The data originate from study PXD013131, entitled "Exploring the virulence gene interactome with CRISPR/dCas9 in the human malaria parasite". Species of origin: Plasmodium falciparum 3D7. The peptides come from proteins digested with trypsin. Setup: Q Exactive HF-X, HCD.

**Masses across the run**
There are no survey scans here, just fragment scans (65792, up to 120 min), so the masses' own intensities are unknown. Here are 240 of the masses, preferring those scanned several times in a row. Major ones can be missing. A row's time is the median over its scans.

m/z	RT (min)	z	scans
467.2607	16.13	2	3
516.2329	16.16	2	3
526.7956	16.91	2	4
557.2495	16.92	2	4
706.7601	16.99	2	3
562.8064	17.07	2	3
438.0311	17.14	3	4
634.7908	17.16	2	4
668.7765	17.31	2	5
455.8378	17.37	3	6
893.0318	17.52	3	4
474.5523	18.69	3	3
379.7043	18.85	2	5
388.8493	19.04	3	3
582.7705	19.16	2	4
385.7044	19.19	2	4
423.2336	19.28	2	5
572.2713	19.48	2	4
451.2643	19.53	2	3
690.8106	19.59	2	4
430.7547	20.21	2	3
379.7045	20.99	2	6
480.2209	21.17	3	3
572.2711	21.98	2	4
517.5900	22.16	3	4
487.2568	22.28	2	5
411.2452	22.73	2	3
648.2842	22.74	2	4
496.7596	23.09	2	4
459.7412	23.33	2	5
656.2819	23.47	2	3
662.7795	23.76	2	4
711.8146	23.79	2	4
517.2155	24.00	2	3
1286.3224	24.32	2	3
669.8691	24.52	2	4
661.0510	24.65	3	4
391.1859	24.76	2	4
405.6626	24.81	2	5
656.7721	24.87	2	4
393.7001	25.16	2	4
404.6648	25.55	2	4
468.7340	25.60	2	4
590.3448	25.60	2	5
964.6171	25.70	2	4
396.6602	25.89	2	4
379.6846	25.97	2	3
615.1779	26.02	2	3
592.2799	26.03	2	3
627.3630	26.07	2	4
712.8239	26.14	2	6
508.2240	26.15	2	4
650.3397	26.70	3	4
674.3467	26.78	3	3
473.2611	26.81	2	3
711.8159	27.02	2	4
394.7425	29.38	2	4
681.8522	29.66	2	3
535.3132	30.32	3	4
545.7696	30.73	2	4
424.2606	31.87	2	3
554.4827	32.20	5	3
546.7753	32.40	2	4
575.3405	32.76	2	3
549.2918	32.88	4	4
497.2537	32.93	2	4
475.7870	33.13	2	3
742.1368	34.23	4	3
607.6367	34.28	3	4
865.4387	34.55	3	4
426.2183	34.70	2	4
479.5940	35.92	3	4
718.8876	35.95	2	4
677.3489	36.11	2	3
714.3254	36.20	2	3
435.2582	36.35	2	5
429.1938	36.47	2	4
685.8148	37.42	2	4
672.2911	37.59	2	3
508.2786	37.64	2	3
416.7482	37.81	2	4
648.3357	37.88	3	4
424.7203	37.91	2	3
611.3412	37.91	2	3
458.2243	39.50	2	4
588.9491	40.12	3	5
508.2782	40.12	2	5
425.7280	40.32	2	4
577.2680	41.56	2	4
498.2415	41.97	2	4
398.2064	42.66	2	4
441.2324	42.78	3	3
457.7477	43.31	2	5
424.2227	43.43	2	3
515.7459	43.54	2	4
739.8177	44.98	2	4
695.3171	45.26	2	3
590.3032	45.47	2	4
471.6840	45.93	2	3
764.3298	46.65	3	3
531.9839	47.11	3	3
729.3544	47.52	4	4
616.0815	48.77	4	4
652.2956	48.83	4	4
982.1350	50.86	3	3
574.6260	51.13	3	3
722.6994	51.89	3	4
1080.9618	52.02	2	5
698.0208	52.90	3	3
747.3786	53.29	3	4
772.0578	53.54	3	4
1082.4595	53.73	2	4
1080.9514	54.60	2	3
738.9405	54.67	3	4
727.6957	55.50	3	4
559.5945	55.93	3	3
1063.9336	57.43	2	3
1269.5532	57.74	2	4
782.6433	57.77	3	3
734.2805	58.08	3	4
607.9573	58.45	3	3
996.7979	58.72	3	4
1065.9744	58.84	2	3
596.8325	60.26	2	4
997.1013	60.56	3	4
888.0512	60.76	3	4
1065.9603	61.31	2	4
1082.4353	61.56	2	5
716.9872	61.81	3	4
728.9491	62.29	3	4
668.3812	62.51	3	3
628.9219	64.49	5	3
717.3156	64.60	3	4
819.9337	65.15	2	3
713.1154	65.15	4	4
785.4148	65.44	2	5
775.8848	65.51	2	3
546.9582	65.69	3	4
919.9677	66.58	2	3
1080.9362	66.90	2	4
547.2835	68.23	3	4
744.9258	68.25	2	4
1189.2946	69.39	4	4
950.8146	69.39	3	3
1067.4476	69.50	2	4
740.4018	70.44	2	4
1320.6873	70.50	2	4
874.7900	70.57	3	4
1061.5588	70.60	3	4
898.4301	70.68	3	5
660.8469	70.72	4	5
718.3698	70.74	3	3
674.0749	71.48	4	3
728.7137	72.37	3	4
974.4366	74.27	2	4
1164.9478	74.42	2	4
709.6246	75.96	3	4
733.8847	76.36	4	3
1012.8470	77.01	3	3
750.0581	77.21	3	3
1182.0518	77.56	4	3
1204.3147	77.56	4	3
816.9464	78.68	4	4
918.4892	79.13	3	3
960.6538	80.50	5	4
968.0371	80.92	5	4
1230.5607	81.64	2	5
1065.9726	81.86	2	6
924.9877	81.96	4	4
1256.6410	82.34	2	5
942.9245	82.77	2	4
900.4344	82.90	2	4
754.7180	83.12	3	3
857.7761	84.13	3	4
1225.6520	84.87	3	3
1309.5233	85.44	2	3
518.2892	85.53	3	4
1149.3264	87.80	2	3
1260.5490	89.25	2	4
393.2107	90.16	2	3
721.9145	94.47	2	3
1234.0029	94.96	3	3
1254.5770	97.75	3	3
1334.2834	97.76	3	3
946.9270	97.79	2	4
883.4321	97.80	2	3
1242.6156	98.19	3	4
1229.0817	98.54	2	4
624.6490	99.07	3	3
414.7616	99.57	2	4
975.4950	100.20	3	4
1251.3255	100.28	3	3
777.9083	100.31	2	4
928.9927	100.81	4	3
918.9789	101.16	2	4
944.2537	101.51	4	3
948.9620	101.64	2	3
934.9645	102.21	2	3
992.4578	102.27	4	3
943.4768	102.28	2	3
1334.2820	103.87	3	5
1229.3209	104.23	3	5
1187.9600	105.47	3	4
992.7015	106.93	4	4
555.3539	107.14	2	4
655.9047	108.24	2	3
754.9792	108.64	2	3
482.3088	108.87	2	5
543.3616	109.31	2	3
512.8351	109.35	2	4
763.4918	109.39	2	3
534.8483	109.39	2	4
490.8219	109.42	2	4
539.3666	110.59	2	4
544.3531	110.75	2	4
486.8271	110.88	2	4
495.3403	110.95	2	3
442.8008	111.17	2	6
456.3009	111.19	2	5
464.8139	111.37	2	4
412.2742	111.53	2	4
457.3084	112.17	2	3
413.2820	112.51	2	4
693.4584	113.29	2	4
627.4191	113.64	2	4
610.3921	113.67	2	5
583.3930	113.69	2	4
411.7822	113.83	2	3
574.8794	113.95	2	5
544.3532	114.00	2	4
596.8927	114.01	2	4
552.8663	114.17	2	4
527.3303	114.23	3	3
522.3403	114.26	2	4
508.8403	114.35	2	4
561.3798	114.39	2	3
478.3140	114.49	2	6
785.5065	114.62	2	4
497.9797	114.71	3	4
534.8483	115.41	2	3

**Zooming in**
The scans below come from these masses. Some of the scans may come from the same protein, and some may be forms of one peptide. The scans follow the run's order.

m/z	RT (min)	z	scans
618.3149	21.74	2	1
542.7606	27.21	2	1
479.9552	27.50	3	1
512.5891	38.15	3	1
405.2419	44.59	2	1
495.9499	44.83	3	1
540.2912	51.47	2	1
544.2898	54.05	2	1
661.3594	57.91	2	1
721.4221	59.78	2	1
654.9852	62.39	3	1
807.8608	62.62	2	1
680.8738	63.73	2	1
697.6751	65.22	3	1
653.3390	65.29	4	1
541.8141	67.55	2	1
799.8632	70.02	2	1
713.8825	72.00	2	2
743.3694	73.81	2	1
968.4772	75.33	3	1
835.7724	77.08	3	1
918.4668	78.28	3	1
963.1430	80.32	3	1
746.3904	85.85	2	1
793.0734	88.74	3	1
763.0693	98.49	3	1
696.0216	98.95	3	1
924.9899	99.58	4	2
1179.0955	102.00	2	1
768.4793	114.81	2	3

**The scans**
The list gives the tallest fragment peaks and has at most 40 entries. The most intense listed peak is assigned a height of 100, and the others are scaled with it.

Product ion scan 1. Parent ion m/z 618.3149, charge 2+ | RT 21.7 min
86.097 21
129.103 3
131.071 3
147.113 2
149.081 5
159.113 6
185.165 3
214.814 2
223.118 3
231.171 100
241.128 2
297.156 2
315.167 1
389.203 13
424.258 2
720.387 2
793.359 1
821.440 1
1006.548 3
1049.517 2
Peptide call: SVNNTTASNISK [90%]
Protein: Pre-mRNA-processing factor 6, putative (PF3D7_1110200, Q8IIR0)
Labelled peaks:
86.097 → immonium L/I
129.103 → y1-18
147.113 → y1
159.113 → a2
720.387 → y7
821.440 → y8
1049.517 → y10

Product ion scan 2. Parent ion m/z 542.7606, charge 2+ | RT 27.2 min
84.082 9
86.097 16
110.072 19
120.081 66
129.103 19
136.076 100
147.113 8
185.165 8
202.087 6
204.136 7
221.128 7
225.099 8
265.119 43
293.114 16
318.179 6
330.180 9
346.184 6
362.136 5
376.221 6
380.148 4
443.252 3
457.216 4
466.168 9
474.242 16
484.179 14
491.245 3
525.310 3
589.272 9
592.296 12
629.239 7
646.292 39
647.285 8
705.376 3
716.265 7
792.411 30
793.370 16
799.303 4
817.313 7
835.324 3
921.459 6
Peptide call: YESITDTQK [99%]
Protein: Heat shock protein 90 (PF3D7_0708400, Q8IC05)
Labelled peaks:
84.082 → immonium K-17
86.097 → immonium L/I
129.103 → y1-18
136.076 → immonium Y
147.113 → y1
265.119 → a2
293.114 → b2
362.136 → b3-18
376.221 → y3
380.148 → b3
491.245 → y4
592.296 → y5
705.376 → y6
792.411 → y7
921.459 → y8

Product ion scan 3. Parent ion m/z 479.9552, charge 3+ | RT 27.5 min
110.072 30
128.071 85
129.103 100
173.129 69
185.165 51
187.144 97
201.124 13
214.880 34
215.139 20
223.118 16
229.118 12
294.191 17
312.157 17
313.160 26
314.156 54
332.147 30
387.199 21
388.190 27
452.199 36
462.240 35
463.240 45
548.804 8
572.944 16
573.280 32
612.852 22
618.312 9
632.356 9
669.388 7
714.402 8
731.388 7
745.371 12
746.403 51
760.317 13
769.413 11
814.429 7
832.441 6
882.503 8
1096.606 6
Peptide call: VIKDVLHEKVEK via the M+1 peak [90%]
Protein: Heat shock protein 90 (PF3D7_0708400, Q8IC05)
Labelled peaks:
110.072 → immonium H
129.103 → y1-18
185.165 → a2
548.804 → y9(2+)
612.852 → y10(2+)
632.356 → y5
669.388 → y11(2+)
769.413 → y6
882.503 → y7
1096.606 → y9

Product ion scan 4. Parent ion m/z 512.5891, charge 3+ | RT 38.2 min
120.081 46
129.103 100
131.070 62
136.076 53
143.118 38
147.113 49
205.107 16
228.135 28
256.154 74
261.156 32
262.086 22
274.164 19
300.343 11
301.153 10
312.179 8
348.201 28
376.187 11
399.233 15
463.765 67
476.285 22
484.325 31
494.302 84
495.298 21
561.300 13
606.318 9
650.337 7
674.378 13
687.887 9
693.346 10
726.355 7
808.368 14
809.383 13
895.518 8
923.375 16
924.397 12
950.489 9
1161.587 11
Peptide call: LNM(+15.99)PNFELGKDNK [99%]
Protein: Elongation factor 1-gamma, putative (PF3D7_1338300, A0A5K1K967)
Labelled peaks:
120.081 → immonium F
129.103 → y1-18
147.113 → y1
228.135 → b2
261.156 → y2
301.153 → GKD internal
376.187 → y3
561.300 → y5
674.378 → y6
950.489 → y8
1161.587 → y10

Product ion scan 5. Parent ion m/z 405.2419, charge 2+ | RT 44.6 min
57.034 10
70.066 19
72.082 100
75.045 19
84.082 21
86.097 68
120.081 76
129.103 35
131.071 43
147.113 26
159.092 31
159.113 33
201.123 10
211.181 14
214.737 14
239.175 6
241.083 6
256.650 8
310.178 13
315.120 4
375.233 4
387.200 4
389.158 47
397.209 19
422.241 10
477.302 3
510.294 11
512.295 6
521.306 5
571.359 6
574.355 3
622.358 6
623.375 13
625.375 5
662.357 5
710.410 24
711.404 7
Peptide call: VSLLSYK [99%]
Protein: Myosin F, putative (PF3D7_1329100, Q8IE50)
Labelled peaks:
72.082 → immonium V
84.082 → immonium K-17
86.097 → immonium L/I
129.103 → y1-18
147.113 → y1
159.113 → a2
201.123 → SL internal
310.178 → y2
397.209 → y3
510.294 → y4
623.375 → y5
710.410 → y6

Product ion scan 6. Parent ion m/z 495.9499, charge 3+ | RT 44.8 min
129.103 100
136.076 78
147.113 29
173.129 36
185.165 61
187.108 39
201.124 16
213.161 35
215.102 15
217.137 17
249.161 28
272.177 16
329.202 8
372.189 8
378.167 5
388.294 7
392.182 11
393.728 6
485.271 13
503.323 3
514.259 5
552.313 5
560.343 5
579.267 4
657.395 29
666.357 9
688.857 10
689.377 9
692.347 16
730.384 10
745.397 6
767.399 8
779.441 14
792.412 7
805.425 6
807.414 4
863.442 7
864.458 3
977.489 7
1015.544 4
Peptide call: LMVKEEVPNSIVK [85%]
Protein: DNA-(apurinic or apyrimidinic site) endonuclease (APE1, O97240)
Labelled peaks:
129.103 → y1-18
147.113 → y1
217.137 → a2
329.202 → y6(2+)
560.343 → y5
657.395 → y6
730.384 → b6

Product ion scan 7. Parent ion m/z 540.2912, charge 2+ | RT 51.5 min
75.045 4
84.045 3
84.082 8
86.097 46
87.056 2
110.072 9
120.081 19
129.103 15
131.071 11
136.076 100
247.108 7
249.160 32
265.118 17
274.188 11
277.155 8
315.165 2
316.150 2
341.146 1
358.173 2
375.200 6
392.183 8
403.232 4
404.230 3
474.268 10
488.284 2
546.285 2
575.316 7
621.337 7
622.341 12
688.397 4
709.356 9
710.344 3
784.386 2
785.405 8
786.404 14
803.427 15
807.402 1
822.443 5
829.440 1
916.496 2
Peptide call: YLDISLNNK [99%]
Protein: Uncharacterized protein (PF3D7_0108300, Q8I259)
Labelled peaks:
84.082 → immonium K-17
86.097 → immonium L/I
87.056 → immonium N
129.103 → y1-18
136.076 → immonium Y
249.160 → a2
277.155 → b2
315.165 → SLN internal
316.150 → DIS internal
358.173 → y3-17
375.200 → y3
392.183 → b3
488.284 → y4
575.316 → y5
688.397 → y6
786.404 → y7-17
803.427 → y7

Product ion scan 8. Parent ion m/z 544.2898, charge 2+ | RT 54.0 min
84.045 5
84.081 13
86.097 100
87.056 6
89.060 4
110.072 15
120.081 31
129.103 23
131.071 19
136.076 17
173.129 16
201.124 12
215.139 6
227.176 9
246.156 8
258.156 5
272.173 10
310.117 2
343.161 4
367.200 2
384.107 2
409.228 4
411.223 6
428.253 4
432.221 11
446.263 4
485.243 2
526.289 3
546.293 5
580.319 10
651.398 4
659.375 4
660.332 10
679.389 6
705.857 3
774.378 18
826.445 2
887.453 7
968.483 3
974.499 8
Peptide call: LSLNDLGEAR [99%]
Protein: Pre-mRNA-processing factor 6, putative (PF3D7_1110200, Q8IIR0)
Labelled peaks:
84.045 → immonium E-18
86.097 → immonium L/I
87.056 → immonium N
173.129 → a2
201.124 → b2
246.156 → y2
343.161 → LND internal
411.223 → b4-17
428.253 → b4
432.221 → y4
660.332 → y6
774.378 → y7
887.453 → y8
974.499 → y9

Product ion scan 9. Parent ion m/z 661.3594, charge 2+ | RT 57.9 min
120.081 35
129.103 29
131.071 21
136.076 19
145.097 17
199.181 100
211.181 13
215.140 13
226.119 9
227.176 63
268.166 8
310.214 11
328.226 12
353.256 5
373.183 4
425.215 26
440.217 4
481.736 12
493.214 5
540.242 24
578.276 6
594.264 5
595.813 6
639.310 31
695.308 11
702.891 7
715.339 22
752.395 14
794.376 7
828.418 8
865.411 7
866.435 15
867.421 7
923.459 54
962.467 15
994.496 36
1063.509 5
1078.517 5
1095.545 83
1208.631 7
Peptide call: ILTAGNLVDSYR [99%]
Protein: DNA-(apurinic or apyrimidinic site) endonuclease (APE1, O97240)
Labelled peaks:
136.076 → immonium Y
199.181 → a2
215.140 → LT internal
227.176 → b2
310.214 → b3-18
328.226 → b3
425.215 → y3
540.242 → y4
595.813 → y11-18(2+)
639.310 → y5
752.395 → y6
866.435 → y7
923.459 → y8
994.496 → y9
1078.517 → y10-17
1095.545 → y10
1208.631 → y11

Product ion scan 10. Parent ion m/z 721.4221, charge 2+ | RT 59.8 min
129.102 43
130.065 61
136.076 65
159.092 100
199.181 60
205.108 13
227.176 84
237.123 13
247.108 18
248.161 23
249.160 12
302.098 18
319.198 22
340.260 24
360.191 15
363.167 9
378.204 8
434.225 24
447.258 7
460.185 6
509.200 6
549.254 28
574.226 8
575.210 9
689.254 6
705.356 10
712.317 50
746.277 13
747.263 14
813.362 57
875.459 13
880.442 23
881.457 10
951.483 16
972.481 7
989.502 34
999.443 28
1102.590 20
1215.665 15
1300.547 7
Peptide call: ILLLNNSNLNSVK [90%]
Protein: Uncharacterized protein (PF3D7_0108300, Q8I259)
Labelled peaks:
129.102 → y1-18
199.181 → a2
227.176 → b2
340.260 → b3
447.258 → y4
875.459 → y8
972.481 → y9-17
989.502 → y9
1102.590 → y10
1215.665 → y11
Further peaks fit a co-eluting peptide: QYANDNGVDGEWTYDDATK, charge 3, m/z 721.30; its peaks: y2 248.161, y3 319.198, b3 363.167, y4 434.225, y5 549.254, y6 712.317, y7 813.362, y8 999.443

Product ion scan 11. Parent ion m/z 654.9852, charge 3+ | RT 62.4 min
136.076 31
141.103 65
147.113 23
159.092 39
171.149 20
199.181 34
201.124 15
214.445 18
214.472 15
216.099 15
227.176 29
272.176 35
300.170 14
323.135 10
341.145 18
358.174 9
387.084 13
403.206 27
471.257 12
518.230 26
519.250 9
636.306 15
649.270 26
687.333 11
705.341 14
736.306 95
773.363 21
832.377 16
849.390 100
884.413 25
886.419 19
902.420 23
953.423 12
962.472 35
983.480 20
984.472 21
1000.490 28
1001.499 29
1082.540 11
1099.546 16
Peptide call: IWDTNSFVNLHTEQMK [90%]
Protein: Guanine nucleotide-exchange factor SEC12 (PF3D7_1116400, Q8IIK2)
Labelled peaks:
147.113 → y1
159.092 → immonium W
272.176 → a2
300.170 → b2
518.230 → y4-17
636.306 → y5
773.363 → y6
832.377 → y14(2+)
983.480 → y8-17
1000.490 → y8
1001.499 → y8 iso1
1082.540 → y9-17
1099.546 → y9

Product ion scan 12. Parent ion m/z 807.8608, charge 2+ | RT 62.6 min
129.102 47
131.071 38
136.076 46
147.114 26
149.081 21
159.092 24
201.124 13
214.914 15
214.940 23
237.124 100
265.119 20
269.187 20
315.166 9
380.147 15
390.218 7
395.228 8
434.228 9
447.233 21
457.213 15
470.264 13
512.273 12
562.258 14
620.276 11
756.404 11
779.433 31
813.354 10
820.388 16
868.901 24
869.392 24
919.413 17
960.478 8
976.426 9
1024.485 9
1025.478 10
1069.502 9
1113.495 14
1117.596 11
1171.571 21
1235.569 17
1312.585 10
Peptide call: TYDPNGFSLYYM(+15.99)K [99%]
Protein: Elongation factor 1-gamma, putative (PF3D7_1338300, A0A5K1K967)
Labelled peaks:
129.102 → y1-18
136.076 → immonium Y
147.114 → y1
237.124 → a2
265.119 → b2
380.147 → b3
457.213 → y3
620.276 → y4
820.388 → y6
960.478 → y8-64
1024.485 → y8
1235.569 → y10

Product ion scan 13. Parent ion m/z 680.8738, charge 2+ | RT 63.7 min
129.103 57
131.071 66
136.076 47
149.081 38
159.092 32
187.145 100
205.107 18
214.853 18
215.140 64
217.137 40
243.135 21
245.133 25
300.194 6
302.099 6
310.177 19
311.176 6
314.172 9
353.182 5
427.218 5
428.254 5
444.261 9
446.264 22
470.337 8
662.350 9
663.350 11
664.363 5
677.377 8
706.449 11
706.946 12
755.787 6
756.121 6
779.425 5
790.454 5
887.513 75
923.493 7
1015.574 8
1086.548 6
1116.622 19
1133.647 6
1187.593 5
Peptide call: IMTQPINQIFR [99%]
Protein: Small nuclear ribonucleoprotein E (PF3D7_1350200, Q8IDJ7)
Labelled peaks:
217.137 → a2
245.133 → b2
444.261 → y7(2+)
677.377 → y5
790.454 → y6
887.513 → y7
1015.574 → y8
1116.622 → y9

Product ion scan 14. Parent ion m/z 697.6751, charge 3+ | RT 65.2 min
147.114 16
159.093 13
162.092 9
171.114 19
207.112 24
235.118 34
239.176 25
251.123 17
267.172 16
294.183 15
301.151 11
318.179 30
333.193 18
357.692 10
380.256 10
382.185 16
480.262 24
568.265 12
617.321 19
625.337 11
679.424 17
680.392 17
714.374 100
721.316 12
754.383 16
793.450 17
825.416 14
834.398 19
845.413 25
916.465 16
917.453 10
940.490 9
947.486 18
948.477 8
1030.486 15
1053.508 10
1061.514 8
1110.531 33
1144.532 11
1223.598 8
Peptide call: FSNEKDLLNNAMPHFWK [99%]
Protein: Elongation factor 1-gamma, putative (PF3D7_1338300, A0A5K1K967)
Labelled peaks:
147.114 → y1
159.093 → immonium W
207.112 → a2
235.118 → PH internal
333.193 → y2
357.692 → y5(2+)
382.185 → PHF internal
480.262 → y3
568.265 → PHFW internal
617.321 → y4
714.374 → y5
721.316 → b6
834.398 → b7
845.413 → y6
916.465 → y7
947.486 → b8
1030.486 → y8
1061.514 → b9
1144.532 → y9

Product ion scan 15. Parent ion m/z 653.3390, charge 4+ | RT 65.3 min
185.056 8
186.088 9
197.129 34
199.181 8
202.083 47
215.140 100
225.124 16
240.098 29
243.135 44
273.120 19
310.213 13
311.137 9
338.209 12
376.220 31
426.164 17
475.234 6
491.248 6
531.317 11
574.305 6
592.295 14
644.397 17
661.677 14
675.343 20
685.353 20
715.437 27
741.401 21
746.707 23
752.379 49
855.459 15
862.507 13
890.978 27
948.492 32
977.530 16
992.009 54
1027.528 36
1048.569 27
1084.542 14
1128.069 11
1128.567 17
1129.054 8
Compared with scan 2, the neutral mass is about 1525.82 Da heavier. Recurring here: that scan's y3, y4 and y5.
Peptide call: ELISNASDALDKIRYESITDTQK [99%]
Protein: Heat shock protein 90 (PF3D7_0708400, Q8IC05)
Labelled peaks:
186.088 → NA internal
202.083 → SN internal
215.140 → a2
225.124 → b2-18
243.135 → b2
273.120 → SNA internal
338.209 → b3-18
376.220 → y3
491.248 → y4
592.295 → y5
661.677 → y17(3+)
685.353 → y18(3+)
741.401 → y12(2+)
752.379 → y20(3+)
855.459 → y14(2+)
890.978 → y15(2+)
948.492 → y16(2+)
992.009 → y17(2+)
1027.528 → y18(2+)
1084.542 → y19(2+)
1128.069 → y20(2+)
1128.567 → y20(2+) iso1

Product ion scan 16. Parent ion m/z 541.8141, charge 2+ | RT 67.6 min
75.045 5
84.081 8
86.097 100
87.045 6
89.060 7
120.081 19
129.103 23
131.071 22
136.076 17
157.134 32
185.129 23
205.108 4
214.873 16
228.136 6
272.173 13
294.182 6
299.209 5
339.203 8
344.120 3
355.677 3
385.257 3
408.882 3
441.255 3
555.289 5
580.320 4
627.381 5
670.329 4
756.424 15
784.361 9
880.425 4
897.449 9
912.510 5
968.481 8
Peptide call: GLGVEELIPR [99%]
Protein: Rifin (PF3D7_1200500, Q8I0E0)
Labelled peaks:
86.097 → immonium L/I
228.136 → b3
272.173 → y2
385.257 → y3
627.381 → y5
756.424 → y6
912.510 → y8

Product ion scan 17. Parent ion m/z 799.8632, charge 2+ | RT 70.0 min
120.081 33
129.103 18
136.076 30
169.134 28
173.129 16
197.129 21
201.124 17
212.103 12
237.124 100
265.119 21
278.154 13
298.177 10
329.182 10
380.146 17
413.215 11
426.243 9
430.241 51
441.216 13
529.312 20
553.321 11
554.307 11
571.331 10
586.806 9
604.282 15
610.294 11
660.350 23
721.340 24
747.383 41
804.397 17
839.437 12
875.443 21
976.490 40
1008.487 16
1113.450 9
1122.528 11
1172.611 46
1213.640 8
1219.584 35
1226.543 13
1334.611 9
Relative to scan 12, this peptide measures about 16.00 Da lighter. Recurring here: that scan's b2 and b3. Moved by the same mass: scan 12's y3 to 441.216, y4 to 604.282, y6 to 804.397, y8 to 1008.487, y10 to 1219.584.
Peptide call: TYDPNGFSLYYMK [99%]
Protein: Elongation factor 1-gamma, putative (PF3D7_1338300, A0A5K1K967)
Labelled peaks:
120.081 → immonium F
129.103 → y1-18
136.076 → immonium Y
173.129 → SL-28 internal
201.124 → SL internal
212.103 → PN internal
237.124 → a2
265.119 → b2
278.154 → y2
380.146 → b3
441.216 → y3
604.282 → y4
610.294 → y10(2+)
804.397 → y6
1008.487 → y8
1122.528 → y9
1219.584 → y10
1334.611 → y11

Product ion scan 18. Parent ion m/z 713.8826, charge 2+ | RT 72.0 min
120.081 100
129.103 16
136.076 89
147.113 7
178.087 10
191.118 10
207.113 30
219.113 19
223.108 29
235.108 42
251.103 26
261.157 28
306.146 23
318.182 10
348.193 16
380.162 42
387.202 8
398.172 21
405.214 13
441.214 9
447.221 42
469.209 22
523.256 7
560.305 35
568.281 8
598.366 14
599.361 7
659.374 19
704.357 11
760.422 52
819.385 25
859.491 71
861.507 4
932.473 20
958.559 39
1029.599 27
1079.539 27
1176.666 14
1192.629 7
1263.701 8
Peptide call: YSFAVVTVLGENK [99%]
Protein: Elongation factor 1-gamma, putative (PF3D7_1338300, A0A5K1K967)
Labelled peaks:
120.081 → immonium F
129.103 → y1-18
136.076 → immonium Y
147.113 → y1
191.118 → FA-28 internal
207.113 → SF-28 internal
219.113 → FA internal
223.108 → a2
235.108 → SF internal
251.103 → b2
261.157 → y2
306.146 → SFA internal
318.182 → FAV internal
380.162 → b3-18
398.172 → b3
405.214 → SFAV internal
441.214 → a4
447.221 → y4
469.209 → b4
560.305 → y5
568.281 → b5
659.374 → y6
760.422 → y7
859.491 → y8
958.559 → y9
1029.599 → y10
1176.666 → y11
1263.701 → y12

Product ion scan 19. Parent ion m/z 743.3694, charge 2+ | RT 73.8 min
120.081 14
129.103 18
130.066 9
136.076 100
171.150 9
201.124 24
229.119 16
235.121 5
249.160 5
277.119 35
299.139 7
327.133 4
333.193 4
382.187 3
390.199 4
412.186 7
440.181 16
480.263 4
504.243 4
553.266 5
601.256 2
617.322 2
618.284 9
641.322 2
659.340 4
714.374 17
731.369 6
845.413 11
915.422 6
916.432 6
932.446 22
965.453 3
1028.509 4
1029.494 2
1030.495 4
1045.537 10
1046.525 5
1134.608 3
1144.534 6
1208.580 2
Against scan 14, this peptide measures about 605.28 Da lighter. Recurring here: that scan's y2, y3, y4, y5, y6, y8 and y9. Shifted by that mass: scan 14's b7 to 229.119 (b2 here).
Peptide call: DLLNNAMPHFWK [99%]
Protein: Elongation factor 1-gamma, putative (PF3D7_1338300, A0A5K1K967)
Labelled peaks:
120.081 → immonium F
129.103 → y1-18
201.124 → a2
229.119 → b2
333.193 → y2
382.187 → PHF internal
480.263 → y3
553.266 → b5-17
617.322 → y4
641.322 → b6
714.374 → y5
845.413 → y6
1030.495 → y8
1144.534 → y9

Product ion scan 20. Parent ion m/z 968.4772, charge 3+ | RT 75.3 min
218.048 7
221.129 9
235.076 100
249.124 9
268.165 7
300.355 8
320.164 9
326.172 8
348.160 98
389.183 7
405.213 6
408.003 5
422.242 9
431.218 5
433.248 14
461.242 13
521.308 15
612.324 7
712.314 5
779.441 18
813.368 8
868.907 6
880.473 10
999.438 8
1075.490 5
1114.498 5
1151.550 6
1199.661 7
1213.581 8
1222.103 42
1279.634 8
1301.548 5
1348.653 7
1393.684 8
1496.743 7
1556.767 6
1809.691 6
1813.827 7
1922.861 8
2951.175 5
Peptide call: SM(+15.99)IIPFNATVEQYNKDDESAIVQFK [90%]
Protein: Uncharacterized protein (PF3D7_1002900, Q8IK07)
Labelled peaks:
235.076 → b2
320.164 → a3
348.160 → b3
405.213 → y3-17
422.242 → y3
433.248 → a4
461.242 → b4
521.308 → y4
1151.550 → y10
1213.581 → y21-17(2+)
1222.103 → y21(2+)
1279.634 → y11
1393.684 → y12
1556.767 → y13
1813.827 → y15

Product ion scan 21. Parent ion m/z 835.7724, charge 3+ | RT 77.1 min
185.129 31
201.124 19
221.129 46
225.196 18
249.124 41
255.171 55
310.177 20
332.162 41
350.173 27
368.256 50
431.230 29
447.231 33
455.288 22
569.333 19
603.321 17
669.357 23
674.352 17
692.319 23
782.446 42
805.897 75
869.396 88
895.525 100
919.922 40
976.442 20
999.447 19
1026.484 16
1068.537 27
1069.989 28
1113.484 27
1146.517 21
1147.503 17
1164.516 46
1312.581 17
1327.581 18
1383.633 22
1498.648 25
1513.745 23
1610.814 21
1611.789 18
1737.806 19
Peptide call: KTNPLDLLPPSNFSLDEWKYK [90%]
Protein: Elongation factor 1-gamma, putative (PF3D7_1338300, A0A5K1K967)
Labelled peaks:
221.129 → b4(2+)
310.177 → y2
455.288 → LDLL internal
669.357 → b6
782.446 → b7
805.897 → y13(2+)
895.525 → b8
1068.537 → y8
1513.745 → y12
1610.814 → y13

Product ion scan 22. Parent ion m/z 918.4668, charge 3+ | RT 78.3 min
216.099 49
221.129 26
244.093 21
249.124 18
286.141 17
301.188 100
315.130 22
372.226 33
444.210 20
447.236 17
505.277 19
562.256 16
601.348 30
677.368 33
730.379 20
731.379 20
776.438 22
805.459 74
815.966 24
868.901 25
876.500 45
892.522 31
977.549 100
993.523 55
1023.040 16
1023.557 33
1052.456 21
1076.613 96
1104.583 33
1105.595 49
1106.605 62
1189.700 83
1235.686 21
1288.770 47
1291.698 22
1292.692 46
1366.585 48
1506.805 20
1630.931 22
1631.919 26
Peptide call: VSGSNTYDDLAGADVVIVTAGFTKAPGK [90%]
Protein: L-lactate dehydrogenase (PF3D7_1324900, Q76NM3)
Labelled peaks:
221.129 → FT-28 internal
244.093 → GAD internal
249.124 → FT internal
286.141 → ADV internal
301.188 → y3
315.130 → AGAD internal
372.226 → y4
805.459 → y8
815.966 → y17(2+)
876.500 → y9
977.549 → y10
1023.040 → y21(2+)
1052.456 → b10
1076.613 → y11
1104.583 → y22(2+)
1189.700 → y12
1288.770 → y13
1366.585 → b14
1630.931 → y17
Further peaks fit a co-eluting peptide: SQIDVSVIYVEPDTLR, charge 2, m/z 917.48; its peaks: b2 216.099, b4 444.210, y6 730.379, y9 1105.595, y11 1291.698

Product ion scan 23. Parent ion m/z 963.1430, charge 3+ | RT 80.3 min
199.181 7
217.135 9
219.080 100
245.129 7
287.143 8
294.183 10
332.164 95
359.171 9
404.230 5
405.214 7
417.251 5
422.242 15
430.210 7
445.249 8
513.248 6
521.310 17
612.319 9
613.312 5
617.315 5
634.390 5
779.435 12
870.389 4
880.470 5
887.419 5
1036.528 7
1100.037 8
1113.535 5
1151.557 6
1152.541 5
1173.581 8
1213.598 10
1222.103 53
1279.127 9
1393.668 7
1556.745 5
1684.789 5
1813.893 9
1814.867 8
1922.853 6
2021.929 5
Relative to scan 20, this peptide measures about 16.00 Da lighter. Recurring here: that scan's y3, y4, y10, y12, y13 and y21(2+). Shifted by that mass: scan 20's b3 to 332.164, b4 to 445.249.
Peptide call: SMIIPFNATVEQYNKDDESAIVQFK [99%]
Protein: Uncharacterized protein (PF3D7_1002900, Q8IK07)
Labelled peaks:
217.135 → PF-28 internal
219.080 → b2
245.129 → PF internal
294.183 → y2
332.164 → b3
359.171 → PFN internal
404.230 → y3-18
405.214 → y3-17
417.251 → a4
422.242 → y3
430.210 → PFNA internal
445.249 → b4
521.310 → y4
634.390 → y5
1036.528 → y9
1100.037 → y19(2+)
1151.557 → y10
1173.581 → y20(2+)
1213.598 → y21-17(2+)
1222.103 → y21(2+)
1393.668 → y12
1556.745 → y13
1684.789 → y14
1813.893 → y15

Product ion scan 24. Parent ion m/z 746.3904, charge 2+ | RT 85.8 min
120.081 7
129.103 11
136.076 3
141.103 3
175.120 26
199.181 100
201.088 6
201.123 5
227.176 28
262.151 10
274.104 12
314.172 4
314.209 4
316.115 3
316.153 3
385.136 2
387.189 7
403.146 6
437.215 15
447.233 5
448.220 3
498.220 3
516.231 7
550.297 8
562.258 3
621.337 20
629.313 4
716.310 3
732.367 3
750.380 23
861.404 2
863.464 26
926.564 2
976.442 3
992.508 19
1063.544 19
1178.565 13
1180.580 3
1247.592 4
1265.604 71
Peptide call: LISDAELEAIFDR [99%]
Protein: L-lactate dehydrogenase (PF3D7_1324900, Q76NM3)
Labelled peaks:
120.081 → immonium F
175.120 → y1
199.181 → a2
201.088 → AE internal
201.123 → IS internal
227.176 → b2
274.104 → SDA internal
314.172 → AEL internal
314.209 → b3
316.115 → DAE internal
316.153 → ISD internal
387.189 → ISDA internal
403.146 → SDAE internal
437.215 → y3
550.297 → y4
621.337 → y5
629.313 → b6
732.367 → y6-18
750.380 → y6
863.464 → y7
992.508 → y8
1063.544 → y9
1178.565 → y10
1247.592 → y11-18
1265.604 → y11

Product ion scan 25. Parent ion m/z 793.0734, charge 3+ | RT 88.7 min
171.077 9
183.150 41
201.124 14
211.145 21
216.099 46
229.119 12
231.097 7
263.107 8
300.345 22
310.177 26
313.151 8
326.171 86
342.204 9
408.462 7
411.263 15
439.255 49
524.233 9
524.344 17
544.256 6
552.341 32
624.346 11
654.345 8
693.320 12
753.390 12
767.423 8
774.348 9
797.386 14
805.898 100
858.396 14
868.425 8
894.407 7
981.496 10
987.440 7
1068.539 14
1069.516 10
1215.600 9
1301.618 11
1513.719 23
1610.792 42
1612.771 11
Against scan 21, this peptide measures about 128.10 Da lighter. The peaks in common include that scan's y2, y8, y12, y13 and y13(2+). Shifted by that mass: that scan's b7 to 654.345 (b6 here), b8 to 767.423 (b7 here).
Peptide call: TNPLDLLPPSNFSLDEWKYK [99%]
Protein: Elongation factor 1-gamma, putative (PF3D7_1338300, A0A5K1K967)
Labelled peaks:
183.150 → PL-28 internal
201.124 → SL internal
211.145 → PL internal
216.099 → b2
229.119 → LD internal
310.177 → y2
313.151 → b3
326.171 → PLD internal
342.204 → LDL internal
439.255 → PLDL internal
524.233 → b5-17
552.341 → PLDLL internal
624.346 → y4
654.345 → b6
753.390 → y5
767.423 → b7
797.386 → y13-17(2+)
805.898 → y13(2+)
868.425 → y6
981.496 → y7
1068.539 → y8
1215.600 → y9
1513.719 → y12
1610.792 → y13

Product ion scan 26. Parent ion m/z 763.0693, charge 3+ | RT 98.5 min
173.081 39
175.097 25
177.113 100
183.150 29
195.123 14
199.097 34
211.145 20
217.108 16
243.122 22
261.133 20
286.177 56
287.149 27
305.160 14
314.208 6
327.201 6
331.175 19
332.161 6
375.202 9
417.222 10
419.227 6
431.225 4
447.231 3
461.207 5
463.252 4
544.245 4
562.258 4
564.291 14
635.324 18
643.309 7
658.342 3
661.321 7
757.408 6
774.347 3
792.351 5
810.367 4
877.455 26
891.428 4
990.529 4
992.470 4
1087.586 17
Peptide call: SLIESQVLESNPLLEAFGNAR [90%]
Protein: Myosin F, putative (PF3D7_1329100, Q8IE50)
Labelled peaks:
314.208 → b3
417.222 → y4
564.291 → y5
635.324 → y6
658.342 → b6
757.408 → b7
877.455 → y8
1087.586 → y10

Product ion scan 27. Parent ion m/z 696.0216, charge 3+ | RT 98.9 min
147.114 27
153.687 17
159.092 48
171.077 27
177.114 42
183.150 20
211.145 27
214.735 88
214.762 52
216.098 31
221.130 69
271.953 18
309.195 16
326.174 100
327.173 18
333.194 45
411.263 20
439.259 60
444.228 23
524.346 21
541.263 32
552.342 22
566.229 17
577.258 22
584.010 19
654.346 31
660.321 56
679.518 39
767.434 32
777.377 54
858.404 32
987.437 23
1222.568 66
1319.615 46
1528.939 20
Relative to scan 25, this peptide measures about 291.16 Da lighter. Shared peaks include scan 25's b2, b6 and b7. Shifted by that mass: that scan's y4 to 333.194 (y2 here), y6 to 577.258 (y4 here), y8 to 777.377 (y6 here), y12 to 1222.568 (y10 here), y13 to 1319.615 (y11 here).
Peptide call: TNPLDLLPPSNFSLDEWK [99%]
Protein: Elongation factor 1-gamma, putative (PF3D7_1338300, A0A5K1K967)
Labelled peaks:
147.114 → y1
159.092 → immonium W
183.150 → PL-28 internal
211.145 → PL internal
216.098 → b2
326.174 → PLD internal
333.194 → y2
439.259 → PLDL internal
444.228 → y3-18
541.263 → b5
552.342 → PLDLL internal
577.258 → y4
654.346 → b6
660.321 → y11(2+)
767.434 → b7
777.377 → y6
1222.568 → y10
1319.615 → y11

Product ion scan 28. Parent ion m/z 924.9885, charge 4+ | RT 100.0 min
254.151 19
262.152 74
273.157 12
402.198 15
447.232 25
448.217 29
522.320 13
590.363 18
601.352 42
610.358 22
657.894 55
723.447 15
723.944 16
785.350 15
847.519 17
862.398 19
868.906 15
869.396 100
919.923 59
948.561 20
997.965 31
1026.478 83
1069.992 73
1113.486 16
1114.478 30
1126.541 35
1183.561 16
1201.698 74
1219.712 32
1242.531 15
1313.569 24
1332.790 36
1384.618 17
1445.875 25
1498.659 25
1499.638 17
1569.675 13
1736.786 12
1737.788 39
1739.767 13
Peptide call: no peptide assigned

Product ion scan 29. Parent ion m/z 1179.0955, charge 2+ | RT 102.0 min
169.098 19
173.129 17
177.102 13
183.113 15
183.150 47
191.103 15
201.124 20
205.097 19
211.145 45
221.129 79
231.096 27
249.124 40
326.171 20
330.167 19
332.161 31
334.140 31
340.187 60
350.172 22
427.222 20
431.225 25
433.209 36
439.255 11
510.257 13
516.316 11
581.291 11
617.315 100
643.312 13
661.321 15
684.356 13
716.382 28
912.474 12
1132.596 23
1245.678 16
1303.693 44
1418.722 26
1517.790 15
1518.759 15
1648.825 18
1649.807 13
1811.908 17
Peptide call: GFEVIYMVDPIDEYAVQQLK [90%]
Protein: Heat shock protein 90 (PF3D7_0708400, Q8IC05)
Labelled peaks:
177.102 → a2
205.097 → b2
326.171 → DPI internal
334.140 → b3
433.209 → b4
516.316 → y4
1303.693 → y11
1418.722 → y12
1517.790 → y13
1648.825 → y14
1811.908 → y15

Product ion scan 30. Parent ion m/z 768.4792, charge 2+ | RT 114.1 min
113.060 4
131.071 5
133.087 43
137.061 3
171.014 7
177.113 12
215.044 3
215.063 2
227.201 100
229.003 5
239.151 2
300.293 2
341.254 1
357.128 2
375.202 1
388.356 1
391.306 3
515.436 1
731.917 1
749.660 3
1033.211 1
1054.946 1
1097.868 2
Peptide call: unassigned

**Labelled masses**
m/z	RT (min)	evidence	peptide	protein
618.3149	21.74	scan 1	SVNNTTASNISK	Pre-mRNA-processing factor 6, putative (Q8IIR0)
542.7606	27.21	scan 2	YESITDTQK	Heat shock protein 90 (Q8IC05)
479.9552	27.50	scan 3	VIKDVLHEKVEK via the M+1 peak	Heat shock protein 90 (Q8IC05)
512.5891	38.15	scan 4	LNM(+15.99)PNFELGKDNK	Elongation factor 1-gamma, putative (A0A5K1K967)
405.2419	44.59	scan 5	VSLLSYK	Myosin F, putative (Q8IE50)
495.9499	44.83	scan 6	LMVKEEVPNSIVK	APE1
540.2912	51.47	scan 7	YLDISLNNK	Uncharacterized protein (Q8I259)
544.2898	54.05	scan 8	LSLNDLGEAR	Pre-mRNA-processing factor 6, putative (Q8IIR0)
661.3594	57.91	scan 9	ILTAGNLVDSYR	APE1
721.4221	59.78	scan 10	ILLLNNSNLNSVK	Uncharacterized protein (Q8I259)
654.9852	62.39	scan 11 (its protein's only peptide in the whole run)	IWDTNSFVNLHTEQMK	Guanine nucleotide-exchange factor SEC12 (Q8IIK2) (rests on one peptide)
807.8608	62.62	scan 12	TYDPNGFSLYYM(+15.99)K	Elongation factor 1-gamma, putative (A0A5K1K967)
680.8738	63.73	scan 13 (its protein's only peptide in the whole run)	IMTQPINQIFR	Small nuclear ribonucleoprotein E (Q8IDJ7) (rests on one peptide)
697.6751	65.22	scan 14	FSNEKDLLNNAMPHFWK	Elongation factor 1-gamma, putative (A0A5K1K967)
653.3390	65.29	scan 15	ELISNASDALDKIRYESITDTQK	Heat shock protein 90 (Q8IC05)
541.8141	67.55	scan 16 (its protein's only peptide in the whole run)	GLGVEELIPR	Rifin (Q8I0E0) (rests on one peptide)
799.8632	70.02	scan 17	TYDPNGFSLYYMK	Elongation factor 1-gamma, putative (A0A5K1K967)
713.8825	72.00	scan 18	YSFAVVTVLGENK	Elongation factor 1-gamma, putative (A0A5K1K967)
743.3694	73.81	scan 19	DLLNNAMPHFWK	Elongation factor 1-gamma, putative (A0A5K1K967)
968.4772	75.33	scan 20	SM(+15.99)IIPFNATVEQYNKDDESAIVQFK	Uncharacterized protein (Q8IK07)
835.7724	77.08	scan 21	KTNPLDLLPPSNFSLDEWKYK	Elongation factor 1-gamma, putative (A0A5K1K967)
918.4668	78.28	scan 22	VSGSNTYDDLAGADVVIVTAGFTKAPGK	L-lactate dehydrogenase (Q76NM3)
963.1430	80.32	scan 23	SMIIPFNATVEQYNKDDESAIVQFK	Uncharacterized protein (Q8IK07)
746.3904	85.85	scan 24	LISDAELEAIFDR	L-lactate dehydrogenase (Q76NM3)
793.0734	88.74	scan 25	TNPLDLLPPSNFSLDEWKYK	Elongation factor 1-gamma, putative (A0A5K1K967)
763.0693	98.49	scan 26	SLIESQVLESNPLLEAFGNAR	Myosin F, putative (Q8IE50)
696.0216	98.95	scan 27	TNPLDLLPPSNFSLDEWK	Elongation factor 1-gamma, putative (A0A5K1K967)
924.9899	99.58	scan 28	unassigned	-
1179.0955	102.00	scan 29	GFEVIYMVDPIDEYAVQQLK	Heat shock protein 90 (Q8IC05)
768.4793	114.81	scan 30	unassigned	-

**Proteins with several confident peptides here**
- Scans 1 and 8: 2 peptides of Pre-mRNA-processing factor 6, putative (PF3D7_1110200, Q8IIR0). These scans cover residues 353-362 and 1028-1039 of its 1329 residues.
- Scans 2, 3, 15 and 29: 4 peptides of Heat shock protein 90 (PF3D7_0708400, Q8IC05). These scans cover residues 33-55, 534-553 and 593-604 of its 745 residues.
- Scans 4, 12, 14, 17, 18, 19, 21, 25 and 27: 8 peptides of Elongation factor 1-gamma, putative (PF3D7_1338300, A0A5K1K967). These scans cover residues 28-40, 251-301 and 333-345 of its 411 residues.
- Scans 5 and 26: 2 peptides of Myosin F, putative (PF3D7_1329100, Q8IE50). These scans cover residues 188-208 and 1124-1130 of its 2160 residues.
- Scans 6 and 9: 2 peptides of DNA-(apurinic or apyrimidinic site) endonuclease (APE1, O97240). These scans cover residues 110-122 and 519-530 of its 617 residues.
- Scans 7 and 10: 2 peptides of Uncharacterized protein (PF3D7_0108300, Q8I259). These scans cover residues 24-32 and 2004-2016 of its 2221 residues.
- Scans 22 and 24: 2 peptides of L-lactate dehydrogenase (PF3D7_1324900, Q76NM3). These scans cover residues 61-88 and 208-220 of its 316 residues.